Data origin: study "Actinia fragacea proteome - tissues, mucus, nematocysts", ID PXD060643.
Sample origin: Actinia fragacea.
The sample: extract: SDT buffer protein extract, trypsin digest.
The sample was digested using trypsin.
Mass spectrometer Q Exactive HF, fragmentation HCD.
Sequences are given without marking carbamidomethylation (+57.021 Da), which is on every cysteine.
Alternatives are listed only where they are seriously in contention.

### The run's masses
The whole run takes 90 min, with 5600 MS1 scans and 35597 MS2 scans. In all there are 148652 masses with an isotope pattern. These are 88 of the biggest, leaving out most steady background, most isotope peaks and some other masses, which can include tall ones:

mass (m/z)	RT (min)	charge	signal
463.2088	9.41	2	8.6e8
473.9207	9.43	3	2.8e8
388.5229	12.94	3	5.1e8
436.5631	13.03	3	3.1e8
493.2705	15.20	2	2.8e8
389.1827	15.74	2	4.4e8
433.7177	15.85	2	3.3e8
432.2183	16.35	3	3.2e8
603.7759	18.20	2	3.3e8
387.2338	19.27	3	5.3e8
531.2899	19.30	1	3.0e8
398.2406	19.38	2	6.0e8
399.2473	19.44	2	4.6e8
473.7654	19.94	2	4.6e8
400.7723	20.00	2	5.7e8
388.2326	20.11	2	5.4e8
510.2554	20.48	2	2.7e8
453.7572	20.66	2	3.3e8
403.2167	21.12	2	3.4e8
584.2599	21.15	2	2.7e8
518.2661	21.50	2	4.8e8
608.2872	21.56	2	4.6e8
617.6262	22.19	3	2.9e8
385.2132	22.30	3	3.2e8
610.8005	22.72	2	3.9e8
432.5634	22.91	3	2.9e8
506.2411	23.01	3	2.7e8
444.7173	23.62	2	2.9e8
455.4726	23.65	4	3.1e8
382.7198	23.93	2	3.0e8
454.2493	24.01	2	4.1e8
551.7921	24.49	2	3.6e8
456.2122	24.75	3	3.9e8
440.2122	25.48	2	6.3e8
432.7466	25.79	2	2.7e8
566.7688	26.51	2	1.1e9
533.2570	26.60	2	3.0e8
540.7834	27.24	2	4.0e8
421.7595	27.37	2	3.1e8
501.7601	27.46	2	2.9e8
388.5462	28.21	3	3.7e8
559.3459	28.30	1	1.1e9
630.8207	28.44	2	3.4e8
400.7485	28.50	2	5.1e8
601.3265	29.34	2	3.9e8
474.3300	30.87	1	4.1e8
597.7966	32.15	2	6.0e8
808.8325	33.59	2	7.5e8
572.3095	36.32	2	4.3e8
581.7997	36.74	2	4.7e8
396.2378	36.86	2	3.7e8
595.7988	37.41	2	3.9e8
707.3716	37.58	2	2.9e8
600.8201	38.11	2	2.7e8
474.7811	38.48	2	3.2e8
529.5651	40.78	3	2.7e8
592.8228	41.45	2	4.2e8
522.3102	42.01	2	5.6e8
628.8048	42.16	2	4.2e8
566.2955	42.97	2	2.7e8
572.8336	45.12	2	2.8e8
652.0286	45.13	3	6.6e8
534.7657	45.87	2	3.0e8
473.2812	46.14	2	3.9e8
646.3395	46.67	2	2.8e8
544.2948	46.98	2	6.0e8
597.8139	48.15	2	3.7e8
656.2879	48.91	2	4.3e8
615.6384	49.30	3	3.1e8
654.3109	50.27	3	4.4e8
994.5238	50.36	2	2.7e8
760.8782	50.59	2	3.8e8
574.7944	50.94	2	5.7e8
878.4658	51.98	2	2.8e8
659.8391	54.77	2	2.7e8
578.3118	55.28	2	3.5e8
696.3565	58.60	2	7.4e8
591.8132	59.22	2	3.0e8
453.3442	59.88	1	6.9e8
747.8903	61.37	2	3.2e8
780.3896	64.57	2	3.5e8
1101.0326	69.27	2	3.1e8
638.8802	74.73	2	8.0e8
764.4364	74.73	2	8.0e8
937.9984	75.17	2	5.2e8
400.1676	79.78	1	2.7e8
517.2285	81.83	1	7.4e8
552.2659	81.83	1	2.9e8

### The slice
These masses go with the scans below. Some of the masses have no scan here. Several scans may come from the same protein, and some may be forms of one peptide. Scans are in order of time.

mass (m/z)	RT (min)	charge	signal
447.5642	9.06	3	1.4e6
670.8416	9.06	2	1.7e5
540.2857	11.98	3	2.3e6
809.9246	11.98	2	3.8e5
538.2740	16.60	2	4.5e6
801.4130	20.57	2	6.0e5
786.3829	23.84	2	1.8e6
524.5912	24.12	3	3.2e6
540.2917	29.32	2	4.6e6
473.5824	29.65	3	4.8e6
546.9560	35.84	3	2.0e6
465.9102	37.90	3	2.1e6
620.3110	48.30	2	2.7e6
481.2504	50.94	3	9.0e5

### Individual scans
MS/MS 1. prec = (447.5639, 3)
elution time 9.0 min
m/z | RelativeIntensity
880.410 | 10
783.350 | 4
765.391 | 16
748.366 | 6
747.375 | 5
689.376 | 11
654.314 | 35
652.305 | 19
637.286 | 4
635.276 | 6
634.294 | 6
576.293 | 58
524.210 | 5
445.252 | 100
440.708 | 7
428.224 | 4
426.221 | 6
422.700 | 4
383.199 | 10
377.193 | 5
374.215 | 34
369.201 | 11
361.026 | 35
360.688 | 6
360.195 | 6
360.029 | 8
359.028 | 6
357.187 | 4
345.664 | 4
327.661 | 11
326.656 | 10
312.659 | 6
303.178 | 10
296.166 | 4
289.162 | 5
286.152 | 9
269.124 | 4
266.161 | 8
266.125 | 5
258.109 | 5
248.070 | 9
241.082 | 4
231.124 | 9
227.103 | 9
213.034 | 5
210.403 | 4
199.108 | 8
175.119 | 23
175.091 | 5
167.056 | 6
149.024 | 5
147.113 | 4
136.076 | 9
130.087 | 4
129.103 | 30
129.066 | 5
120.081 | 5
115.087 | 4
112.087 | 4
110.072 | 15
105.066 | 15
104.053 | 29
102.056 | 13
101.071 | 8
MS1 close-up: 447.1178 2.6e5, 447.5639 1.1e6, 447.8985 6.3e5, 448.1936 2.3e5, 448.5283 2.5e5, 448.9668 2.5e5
Sequence: KHQEELMAAQR (confident, 99%)
Source protein: Major antigen-like (LOC116302482, A0A6P8ILJ0, Actinia tenebrosa)
Peak assignments: 101.071 Q immonium, 102.056 E immonium, 104.053 M immonium, 110.072 H immonium, 112.087 R-NH3 immonium, 175.119 y1, 258.109 int. QE, 266.125 int. HQ, 266.161 b2, 286.152 y2-NH3, 303.178 y2, 326.656 b5^2+, 357.187 y3-NH3, 374.215 y3, 377.193 b3-NH3, 383.199 b6^2+, 428.224 y4-NH3, 445.252 y4, 524.210 int. HQEE, 576.293 y5, 634.294 b5-H2O, 635.276 b5-NH3, 652.305 b5, 689.376 y6, 747.375 b6-H2O, 748.366 b6-NH3, 765.391 b6

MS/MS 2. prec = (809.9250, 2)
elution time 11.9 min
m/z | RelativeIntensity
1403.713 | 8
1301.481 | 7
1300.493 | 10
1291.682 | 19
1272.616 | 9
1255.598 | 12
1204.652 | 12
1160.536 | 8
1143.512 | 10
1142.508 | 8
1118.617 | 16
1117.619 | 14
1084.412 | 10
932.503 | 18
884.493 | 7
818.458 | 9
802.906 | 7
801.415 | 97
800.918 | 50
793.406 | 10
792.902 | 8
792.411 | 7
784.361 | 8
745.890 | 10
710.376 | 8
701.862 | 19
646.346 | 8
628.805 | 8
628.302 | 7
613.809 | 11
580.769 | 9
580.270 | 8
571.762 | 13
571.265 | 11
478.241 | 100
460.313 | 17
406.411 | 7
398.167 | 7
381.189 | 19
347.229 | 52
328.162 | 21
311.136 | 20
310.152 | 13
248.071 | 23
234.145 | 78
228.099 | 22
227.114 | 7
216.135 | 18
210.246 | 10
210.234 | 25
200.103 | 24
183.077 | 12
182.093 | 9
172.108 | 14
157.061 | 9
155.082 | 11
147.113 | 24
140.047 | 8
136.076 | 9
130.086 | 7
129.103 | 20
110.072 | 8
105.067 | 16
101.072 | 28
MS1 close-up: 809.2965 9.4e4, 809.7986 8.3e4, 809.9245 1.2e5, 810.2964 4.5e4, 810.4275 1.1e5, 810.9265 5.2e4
Sequence: QAQSSGKNETQIISK (confident, 99%)
Source protein: Major antigen-like (LOC116302482, A0A6P8ILJ0, Actinia tenebrosa)
Peak assignments: 101.072 a1, 129.103 y1-H2O, 130.086 y1-NH3, 147.113 y1, 172.108 a2, 182.093 b2-H2O, 183.077 b2-NH3, 200.103 b2, 216.135 y2-H2O, 234.145 y2, 310.152 b3-H2O, 311.136 b3-NH3, 328.162 b3, 347.229 y3, 398.167 b4-NH3, 460.313 y4, 571.265 b11-H2O^2+, 571.762 b11-NH3^2+, 580.270 b11^2+, 580.769 b11^2+ isotope, 628.302 b12-NH3^2+, 628.805 b12-NH3^2+ isotope, 646.346 y12^2+, 701.862 y13-NH3^2+, 710.376 y13^2+, 745.890 y14^2+, 784.361 b8-NH3, 800.918 precursor-H2O^2+, 801.415 precursor-NH3^2+, 818.458 y7, 932.503 y8, 1117.619 y10, 1118.617 y10 isotope, 1142.508 b11-NH3, 1143.512 b11-NH3 isotope, 1204.652 y11, 1255.598 b12-NH3, 1272.616 b12, 1291.682 y12

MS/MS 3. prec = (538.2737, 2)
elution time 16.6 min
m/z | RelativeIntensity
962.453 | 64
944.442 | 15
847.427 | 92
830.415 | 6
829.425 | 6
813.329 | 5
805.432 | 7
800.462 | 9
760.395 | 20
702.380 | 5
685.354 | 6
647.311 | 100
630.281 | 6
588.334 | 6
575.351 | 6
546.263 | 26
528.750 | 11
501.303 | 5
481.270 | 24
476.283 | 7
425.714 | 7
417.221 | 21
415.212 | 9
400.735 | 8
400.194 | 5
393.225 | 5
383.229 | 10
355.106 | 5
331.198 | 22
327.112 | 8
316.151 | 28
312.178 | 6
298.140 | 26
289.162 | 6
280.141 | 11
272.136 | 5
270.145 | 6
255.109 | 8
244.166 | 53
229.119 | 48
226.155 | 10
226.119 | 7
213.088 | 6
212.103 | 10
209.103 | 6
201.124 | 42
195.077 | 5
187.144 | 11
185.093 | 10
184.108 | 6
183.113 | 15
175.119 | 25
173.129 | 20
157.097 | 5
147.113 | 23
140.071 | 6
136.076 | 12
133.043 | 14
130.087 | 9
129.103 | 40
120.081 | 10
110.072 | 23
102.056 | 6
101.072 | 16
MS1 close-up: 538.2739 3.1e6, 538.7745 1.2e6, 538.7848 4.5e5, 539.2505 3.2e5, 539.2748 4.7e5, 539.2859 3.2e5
Sequence: IDSLTEQNR (confident, 99%)
Source protein: Major antigen-like (LOC116302482, A0A6P8ILJ0, Actinia tenebrosa)
Peak assignments: 101.072 Q immonium, 102.056 E immonium, 175.119 y1, 201.124 a2, 229.119 b2, 272.136 y2-NH3, 289.162 y2, 298.140 b3-H2O, 316.151 b3, 400.194 y3-NH3, 415.212 y7-H2O^2+, 417.221 y3, 546.263 y4, 630.281 y5-NH3, 647.311 y5, 760.395 y6, 829.425 y7-H2O, 847.427 y7, 944.442 y8-H2O, 962.453 y8

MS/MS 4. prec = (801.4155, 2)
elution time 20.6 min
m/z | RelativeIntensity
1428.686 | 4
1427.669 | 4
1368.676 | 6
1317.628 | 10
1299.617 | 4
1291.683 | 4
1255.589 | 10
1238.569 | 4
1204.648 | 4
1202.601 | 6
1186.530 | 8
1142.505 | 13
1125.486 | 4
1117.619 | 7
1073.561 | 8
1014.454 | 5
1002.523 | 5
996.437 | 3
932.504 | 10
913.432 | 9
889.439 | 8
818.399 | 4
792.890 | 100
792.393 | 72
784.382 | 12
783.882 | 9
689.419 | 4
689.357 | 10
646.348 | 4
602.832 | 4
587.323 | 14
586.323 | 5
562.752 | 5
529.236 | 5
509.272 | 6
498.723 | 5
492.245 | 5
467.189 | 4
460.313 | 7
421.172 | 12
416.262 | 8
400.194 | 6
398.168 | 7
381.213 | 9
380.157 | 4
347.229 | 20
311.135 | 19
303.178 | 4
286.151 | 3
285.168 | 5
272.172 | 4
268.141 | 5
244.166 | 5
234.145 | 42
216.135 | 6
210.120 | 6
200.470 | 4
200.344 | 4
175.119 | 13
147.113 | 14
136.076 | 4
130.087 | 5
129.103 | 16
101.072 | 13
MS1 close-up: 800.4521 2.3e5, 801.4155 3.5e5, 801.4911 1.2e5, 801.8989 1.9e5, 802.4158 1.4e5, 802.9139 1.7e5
Relative to scan 2, this peptide measures about 17.02 Da lighter. The peaks in common include that scan's y2, y3, y4, y8, y10, y11, y12 and y12^2+. Moved by the same mass: scan 2's b3 to 311.135, b12 to 1255.589.
Sequence: [-17.0265]-QAQSSGKNETQIISK (confident, 99%)
Source protein: Major antigen-like (LOC116302482, A0A6P8ILJ0, Actinia tenebrosa)
Peak assignments: 101.072 Q immonium, 129.103 y1-H2O, 130.087 y1-NH3, 147.113 y1, 216.135 y2-H2O, 234.145 y2, 311.135 b3, 347.229 y3, 380.157 b4-H2O, 398.168 b4, 460.313 y4, 467.189 b5-H2O, 498.723 b10-H2O^2+, 562.752 b11-H2O^2+, 602.832 y11^2+, 646.348 y12^2+, 689.419 y6, 792.890 precursor-NH3^2+, 932.504 y8, 996.437 b10-H2O, 1014.454 b10, 1117.619 y10, 1125.486 b11-NH3, 1142.505 b11, 1204.648 y11, 1238.569 b12-NH3, 1255.589 b12, 1291.683 y12, 1368.676 b13
Probable second peptide in the scan: QRDEALAESGELQR, 2+, precursor 801.40. Ions: 175.119 y1, 285.168 b2, 303.178 y2, 400.194 b3, 416.262 y3, 529.236 b4, 689.357 y6, 818.399 y7, 889.439 y8, 913.432 b8, 1002.523 y9, 1073.561 y10, 1186.530 b11, 1202.601 y11, 1299.617 b12, 1317.628 y12, 1427.669 b13

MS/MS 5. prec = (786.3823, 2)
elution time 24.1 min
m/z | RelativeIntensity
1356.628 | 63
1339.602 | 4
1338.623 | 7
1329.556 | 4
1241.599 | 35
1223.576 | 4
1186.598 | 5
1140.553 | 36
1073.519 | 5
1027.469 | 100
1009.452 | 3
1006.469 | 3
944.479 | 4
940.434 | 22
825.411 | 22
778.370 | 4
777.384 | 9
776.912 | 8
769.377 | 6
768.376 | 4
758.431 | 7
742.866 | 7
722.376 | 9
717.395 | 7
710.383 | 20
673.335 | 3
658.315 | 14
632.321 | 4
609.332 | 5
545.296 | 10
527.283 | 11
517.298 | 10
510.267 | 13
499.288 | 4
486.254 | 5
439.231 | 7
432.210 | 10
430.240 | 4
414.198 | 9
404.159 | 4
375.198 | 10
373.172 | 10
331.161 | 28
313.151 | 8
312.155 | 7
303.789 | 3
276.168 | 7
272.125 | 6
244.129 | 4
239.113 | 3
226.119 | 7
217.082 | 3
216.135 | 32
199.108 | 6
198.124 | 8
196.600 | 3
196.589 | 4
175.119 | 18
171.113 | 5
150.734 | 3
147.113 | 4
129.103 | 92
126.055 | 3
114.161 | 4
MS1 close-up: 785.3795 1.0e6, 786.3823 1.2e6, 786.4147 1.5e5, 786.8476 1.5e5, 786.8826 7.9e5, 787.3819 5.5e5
Sequence: SKDTLSDDTVAYTR (confident, 99%)
Source protein: Major antigen-like (LOC116302482, A0A6P8ILJ0, Actinia tenebrosa)
Peak assignments: 171.113 int. VA, 175.119 y1, 198.124 b2-H2O, 199.108 b2-NH3, 216.135 b2, 217.082 int. DT, 244.129 int. KD, 276.168 y2, 313.151 b3-H2O, 331.161 b3, 414.198 b4-H2O, 432.210 b4, 439.231 y3, 510.267 y4, 517.298 a5, 527.283 b5-H2O, 545.296 b5, 609.332 y5, 632.321 b6, 710.383 y6, 742.866 y13^2+, 777.384 precursor-H2O^2+, 825.411 y7, 940.434 y8, 1009.452 y9-H2O, 1027.469 y9, 1140.553 y10, 1241.599 y11, 1338.623 y12-H2O, 1339.602 y12-NH3, 1356.628 y12

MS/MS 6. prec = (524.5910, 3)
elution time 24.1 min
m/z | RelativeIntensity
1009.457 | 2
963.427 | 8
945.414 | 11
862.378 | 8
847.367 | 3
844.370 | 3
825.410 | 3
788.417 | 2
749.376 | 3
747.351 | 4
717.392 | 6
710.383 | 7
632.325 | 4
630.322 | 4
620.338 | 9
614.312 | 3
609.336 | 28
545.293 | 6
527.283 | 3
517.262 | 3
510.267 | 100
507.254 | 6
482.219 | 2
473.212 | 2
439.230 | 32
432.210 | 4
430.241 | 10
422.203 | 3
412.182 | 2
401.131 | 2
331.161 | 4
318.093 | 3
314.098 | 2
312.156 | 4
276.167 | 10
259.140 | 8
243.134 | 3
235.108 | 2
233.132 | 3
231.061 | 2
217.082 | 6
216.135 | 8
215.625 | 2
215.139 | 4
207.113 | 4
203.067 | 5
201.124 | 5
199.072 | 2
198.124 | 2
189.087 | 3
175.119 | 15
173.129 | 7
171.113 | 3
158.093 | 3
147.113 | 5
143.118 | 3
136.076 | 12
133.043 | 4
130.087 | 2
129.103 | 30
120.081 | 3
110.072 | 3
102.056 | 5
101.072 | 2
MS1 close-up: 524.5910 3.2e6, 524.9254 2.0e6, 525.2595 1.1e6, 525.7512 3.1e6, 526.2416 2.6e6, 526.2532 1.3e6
The same neutral mass as scan 5, at another charge and at about the same time. Shared peaks include that scan's b6, y1, y2, y3, y4, y5, y6 and y7.
Sequence: SKDTLSDDTVAYTR (confident, 98%)
Source protein: Major antigen-like (LOC116302482, A0A6P8ILJ0, Actinia tenebrosa)
Peak assignments: 136.076 Y immonium, 143.118 int. VA-CO, 158.093 y1-NH3, 171.113 int. VA, 173.129 int. LS-CO, 175.119 y1, 189.087 int. DT-CO, 198.124 b2-H2O, 199.072 int. DT-H2O, 201.124 int. LS, 203.067 int. SD, 207.113 int. AY-CO, 215.139 int. TL, 216.135 b2, 217.082 int. DT, 231.061 int. DD, 235.108 int. AY, 259.140 y2-NH3, 276.167 y2, 318.093 int. SDD, 331.161 b3, 422.203 y3-NH3, 432.210 b4, 439.230 y3, 473.212 b9-H2O^2+, 482.219 b9^2+, 510.267 y4, 527.283 b5-H2O, 545.293 b5, 609.336 y5, 614.312 b6-H2O, 632.325 b6, 710.383 y6, 747.351 b7, 825.410 y7, 844.370 b8-H2O, 862.378 b8, 945.414 b9-H2O, 963.427 b9, 1009.457 y9-H2O

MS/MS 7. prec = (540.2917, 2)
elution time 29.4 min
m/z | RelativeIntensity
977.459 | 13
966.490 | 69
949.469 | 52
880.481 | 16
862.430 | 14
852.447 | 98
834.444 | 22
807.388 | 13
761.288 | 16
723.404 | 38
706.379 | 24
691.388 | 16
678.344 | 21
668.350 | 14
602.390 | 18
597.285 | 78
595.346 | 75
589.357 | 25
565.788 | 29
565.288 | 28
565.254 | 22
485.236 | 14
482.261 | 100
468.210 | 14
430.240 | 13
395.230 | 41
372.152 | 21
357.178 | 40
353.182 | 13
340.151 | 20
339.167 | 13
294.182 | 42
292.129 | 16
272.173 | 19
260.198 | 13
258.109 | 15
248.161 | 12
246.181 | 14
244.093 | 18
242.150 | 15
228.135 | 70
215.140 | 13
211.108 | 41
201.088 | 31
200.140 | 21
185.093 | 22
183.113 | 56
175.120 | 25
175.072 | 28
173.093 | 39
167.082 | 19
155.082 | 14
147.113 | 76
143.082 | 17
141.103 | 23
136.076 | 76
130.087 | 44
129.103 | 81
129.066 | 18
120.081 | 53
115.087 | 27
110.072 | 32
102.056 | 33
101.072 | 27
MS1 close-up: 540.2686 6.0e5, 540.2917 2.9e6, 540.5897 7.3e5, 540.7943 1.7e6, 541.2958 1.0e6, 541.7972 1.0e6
Sequence: LNEQISTFK (confident, 99%)
Source protein: Major antigen-like (LOC116302482, A0A6P8ILJ0, Actinia tenebrosa)
Peak assignments: 101.072 Q immonium, 102.056 E immonium, 120.081 F immonium, 129.103 y1-H2O, 130.087 y1-NH3, 147.113 y1, 200.140 a2, 211.108 b2-NH3, 228.135 b2, 242.150 int. QI, 244.093 int. NE, 258.109 int. EQ, 294.182 y2, 339.167 b3-H2O, 340.151 b3-NH3, 357.178 b3, 372.152 int. NEQ, 395.230 y3, 468.210 b4-NH3, 482.261 y4, 485.236 b4, 595.346 y5, 706.379 y6-NH3, 723.404 y6, 834.444 y7-H2O, 852.447 y7, 949.469 y8-NH3, 966.490 y8

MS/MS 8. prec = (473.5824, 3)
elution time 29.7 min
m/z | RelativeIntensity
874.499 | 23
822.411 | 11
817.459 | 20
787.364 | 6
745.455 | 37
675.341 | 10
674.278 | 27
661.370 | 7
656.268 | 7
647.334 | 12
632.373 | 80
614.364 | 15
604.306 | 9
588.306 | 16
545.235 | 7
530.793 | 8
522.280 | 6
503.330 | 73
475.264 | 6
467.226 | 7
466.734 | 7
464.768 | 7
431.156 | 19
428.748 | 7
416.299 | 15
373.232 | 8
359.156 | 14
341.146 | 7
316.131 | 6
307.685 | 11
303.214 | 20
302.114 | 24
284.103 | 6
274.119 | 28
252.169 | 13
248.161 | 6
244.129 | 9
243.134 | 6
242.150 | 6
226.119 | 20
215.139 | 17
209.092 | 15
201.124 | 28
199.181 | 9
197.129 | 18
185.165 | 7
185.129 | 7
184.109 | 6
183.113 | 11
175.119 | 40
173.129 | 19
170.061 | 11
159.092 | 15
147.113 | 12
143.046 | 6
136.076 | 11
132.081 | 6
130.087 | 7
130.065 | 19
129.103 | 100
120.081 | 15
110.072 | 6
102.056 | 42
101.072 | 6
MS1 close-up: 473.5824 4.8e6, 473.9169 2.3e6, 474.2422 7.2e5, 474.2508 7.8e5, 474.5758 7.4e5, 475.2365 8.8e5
Sequence: DKDWEIESLKR (confident, 99%)
Source protein: Major antigen-like (LOC116302482, A0A6P8ILJ0, Actinia tenebrosa)
Peak assignments: 102.056 E immonium, 159.092 W immonium, 173.129 int. SL-CO, 175.119 y1, 183.113 int. SL-H2O, 201.124 int. SL, 215.139 int. EI-CO, 226.119 b2-H2O, 243.134 int. EI, 244.129 b2, 252.169 y4^2+, 274.119 int. DW-CO, 302.114 int. DW, 303.214 y2, 307.685 y5-H2O^2+, 316.131 int. WE, 341.146 b3-H2O, 359.156 b3, 373.232 y6^2+, 416.299 y3, 428.748 y7-H2O^2+, 431.156 int. DWE, 503.330 y4, 522.280 y8-NH3^2+, 530.793 y8^2+, 545.235 b4, 588.306 y9^2+, 614.364 y5-H2O, 632.373 y5, 656.268 b5-H2O, 674.278 b5, 745.455 y6, 787.364 b6, 874.499 y7

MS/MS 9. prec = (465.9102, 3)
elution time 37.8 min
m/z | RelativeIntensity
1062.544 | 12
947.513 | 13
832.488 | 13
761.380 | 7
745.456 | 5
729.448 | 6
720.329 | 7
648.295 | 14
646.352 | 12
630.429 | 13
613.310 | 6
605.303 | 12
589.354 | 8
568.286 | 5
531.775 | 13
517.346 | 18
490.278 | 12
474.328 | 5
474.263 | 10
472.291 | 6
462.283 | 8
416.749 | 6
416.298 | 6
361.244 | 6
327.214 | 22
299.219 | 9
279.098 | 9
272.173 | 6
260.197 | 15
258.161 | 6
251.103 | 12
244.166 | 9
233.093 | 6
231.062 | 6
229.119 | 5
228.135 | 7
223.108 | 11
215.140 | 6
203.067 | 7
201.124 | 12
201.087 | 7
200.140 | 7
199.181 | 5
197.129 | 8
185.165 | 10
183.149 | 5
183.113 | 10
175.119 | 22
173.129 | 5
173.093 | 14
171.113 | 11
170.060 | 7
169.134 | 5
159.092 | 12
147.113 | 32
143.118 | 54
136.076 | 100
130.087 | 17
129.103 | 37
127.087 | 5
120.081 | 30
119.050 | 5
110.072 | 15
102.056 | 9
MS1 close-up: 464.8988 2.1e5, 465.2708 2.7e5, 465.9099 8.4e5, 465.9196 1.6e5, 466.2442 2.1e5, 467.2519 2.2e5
Sequence: GLYDDSDLTLKR (confident, 99%)
Source protein: Major antigen-like (LOC116302482, A0A6P8ILJ0, Actinia tenebrosa)
Peak assignments: 136.076 Y immonium, 143.118 a2, 171.113 b2, 175.119 y1, 200.140 y3-NH3^2+, 416.298 y3, 416.749 y7^2+, 474.263 y8^2+, 517.346 y4, 531.775 y9^2+, 613.310 y10^2+, 630.429 y5, 745.456 y6, 832.488 y7, 947.513 y8, 1062.544 y9

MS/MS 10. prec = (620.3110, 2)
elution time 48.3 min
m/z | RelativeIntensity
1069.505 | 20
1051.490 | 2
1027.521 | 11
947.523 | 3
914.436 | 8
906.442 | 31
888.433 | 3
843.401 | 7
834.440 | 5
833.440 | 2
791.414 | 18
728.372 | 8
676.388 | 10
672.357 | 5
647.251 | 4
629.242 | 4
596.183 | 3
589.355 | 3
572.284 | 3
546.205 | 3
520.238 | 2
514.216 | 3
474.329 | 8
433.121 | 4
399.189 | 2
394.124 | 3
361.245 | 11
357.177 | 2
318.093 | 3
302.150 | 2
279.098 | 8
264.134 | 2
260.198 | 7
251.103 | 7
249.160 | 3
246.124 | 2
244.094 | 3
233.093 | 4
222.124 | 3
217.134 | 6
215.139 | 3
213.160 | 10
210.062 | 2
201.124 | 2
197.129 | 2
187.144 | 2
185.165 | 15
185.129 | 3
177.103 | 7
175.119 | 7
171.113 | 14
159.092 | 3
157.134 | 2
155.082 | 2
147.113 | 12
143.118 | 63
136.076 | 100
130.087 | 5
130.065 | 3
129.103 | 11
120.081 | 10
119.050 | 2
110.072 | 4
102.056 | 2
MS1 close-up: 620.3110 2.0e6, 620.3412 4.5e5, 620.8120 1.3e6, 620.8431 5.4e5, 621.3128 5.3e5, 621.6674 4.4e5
Relative to scan 9, this peptide measures about 156.10 Da lighter. Recurring here: that scan's b2. Shifted by that mass: that scan's y3 to 260.198 (y2 here), y4 to 361.245 (y3 here), y5 to 474.329 (y4 here), y6 to 589.355 (y5 here), y7 to 676.388 (y6 here).
Sequence: GLYDDSDLTLK (confident, 99%)
Source protein: Major antigen-like (LOC116302482, A0A6P8ILJ0, Actinia tenebrosa)
Peak assignments: 129.103 y1-H2O, 130.087 y1-NH3, 136.076 Y immonium, 143.118 a2, 147.113 y1, 171.113 b2, 187.144 int. LT-CO, 197.129 int. LT-H2O, 215.139 int. LT, 251.103 int. YD-CO, 260.198 y2, 279.098 int. YD, 318.093 int. DDS, 361.245 y3, 394.124 int. YDD, 433.121 int. DDSD, 474.329 y4, 589.355 y5, 676.388 y6, 791.414 y7, 888.433 y8-H2O, 906.442 y8, 1051.490 y9-H2O, 1069.505 y9

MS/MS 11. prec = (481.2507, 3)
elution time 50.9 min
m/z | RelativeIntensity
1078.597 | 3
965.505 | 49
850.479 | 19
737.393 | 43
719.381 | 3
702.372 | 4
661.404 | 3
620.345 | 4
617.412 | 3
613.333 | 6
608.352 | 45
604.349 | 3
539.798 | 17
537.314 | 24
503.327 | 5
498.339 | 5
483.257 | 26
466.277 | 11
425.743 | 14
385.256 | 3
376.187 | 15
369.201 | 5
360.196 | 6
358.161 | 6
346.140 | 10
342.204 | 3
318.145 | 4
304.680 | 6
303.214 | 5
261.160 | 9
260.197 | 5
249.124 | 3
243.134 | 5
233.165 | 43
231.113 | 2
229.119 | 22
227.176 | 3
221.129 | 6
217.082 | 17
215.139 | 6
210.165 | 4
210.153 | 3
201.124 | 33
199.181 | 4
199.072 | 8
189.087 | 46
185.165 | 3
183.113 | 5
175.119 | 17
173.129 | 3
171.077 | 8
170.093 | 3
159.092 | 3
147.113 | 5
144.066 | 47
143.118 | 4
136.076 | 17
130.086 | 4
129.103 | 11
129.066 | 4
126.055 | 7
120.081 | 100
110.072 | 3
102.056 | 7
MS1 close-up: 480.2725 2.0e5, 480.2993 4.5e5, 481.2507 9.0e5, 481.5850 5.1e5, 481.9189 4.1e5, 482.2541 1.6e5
Sequence: DTFIDLEAAYKR (confident, 99%)
Source protein: Major antigen-like (LOC116302482, A0A6P8ILJ0, Actinia tenebrosa)
Peak assignments: 102.056 E immonium, 120.081 F immonium, 136.076 Y immonium, 175.119 y1, 189.087 a2, 199.072 b2-H2O, 201.124 int. ID-CO, 215.139 int. LE-CO, 217.082 b2, 221.129 int. TF-CO, 229.119 int. ID, 231.113 int. TF-H2O, 233.165 int. FI-CO, 243.134 int. LE, 249.124 int. TF, 261.160 int. FI, 303.214 y2, 304.680 y5^2+, 342.204 int. IDL, 346.140 b3-H2O, 358.161 int. DLE, 360.196 y6-H2O^2+, 369.201 y6^2+, 376.187 int. FID, 425.743 y7^2+, 466.277 y3, 483.257 y8^2+, 537.314 y4, 539.798 y9^2+, 608.352 y5, 613.333 y10^2+, 719.381 y6-H2O, 737.393 y6, 850.479 y7, 965.505 y8, 1078.597 y9

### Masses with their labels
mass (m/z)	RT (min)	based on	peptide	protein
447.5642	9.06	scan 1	KHQEELMAAQR	Major antigen-like (A0A6P8ILJ0)
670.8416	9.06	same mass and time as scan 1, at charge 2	KHQEELMAAQR	Major antigen-like (A0A6P8ILJ0)
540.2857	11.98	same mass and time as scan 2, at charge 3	QAQSSGKNETQIISK	Major antigen-like (A0A6P8ILJ0)
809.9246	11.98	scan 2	QAQSSGKNETQIISK	Major antigen-like (A0A6P8ILJ0)
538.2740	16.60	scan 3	IDSLTEQNR	Major antigen-like (A0A6P8ILJ0)
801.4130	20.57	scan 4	[-17.0265]-QAQSSGKNETQIISK	Major antigen-like (A0A6P8ILJ0)
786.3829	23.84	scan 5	SKDTLSDDTVAYTR	Major antigen-like (A0A6P8ILJ0)
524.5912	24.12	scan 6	SKDTLSDDTVAYTR	Major antigen-like (A0A6P8ILJ0)
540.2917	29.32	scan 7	LNEQISTFK	Major antigen-like (A0A6P8ILJ0)
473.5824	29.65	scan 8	DKDWEIESLKR	Major antigen-like (A0A6P8ILJ0)
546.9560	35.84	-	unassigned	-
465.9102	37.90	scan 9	GLYDDSDLTLKR	Major antigen-like (A0A6P8ILJ0)
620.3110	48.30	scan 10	GLYDDSDLTLK	Major antigen-like (A0A6P8ILJ0)
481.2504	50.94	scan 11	DTFIDLEAAYKR	Major antigen-like (A0A6P8ILJ0)

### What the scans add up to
- Scans 1, 2, 3, 4, 5, 6, 7, 8, 9, 10 and 11: 9 peptides of Major antigen-like (LOC116302482, A0A6P8ILJ0, Actinia tenebrosa). These scans cover residues 27-40, 47-58, 64-75, 98-106, 108-116, 121-131, 135-145 and 242-256 of its 3603 residues.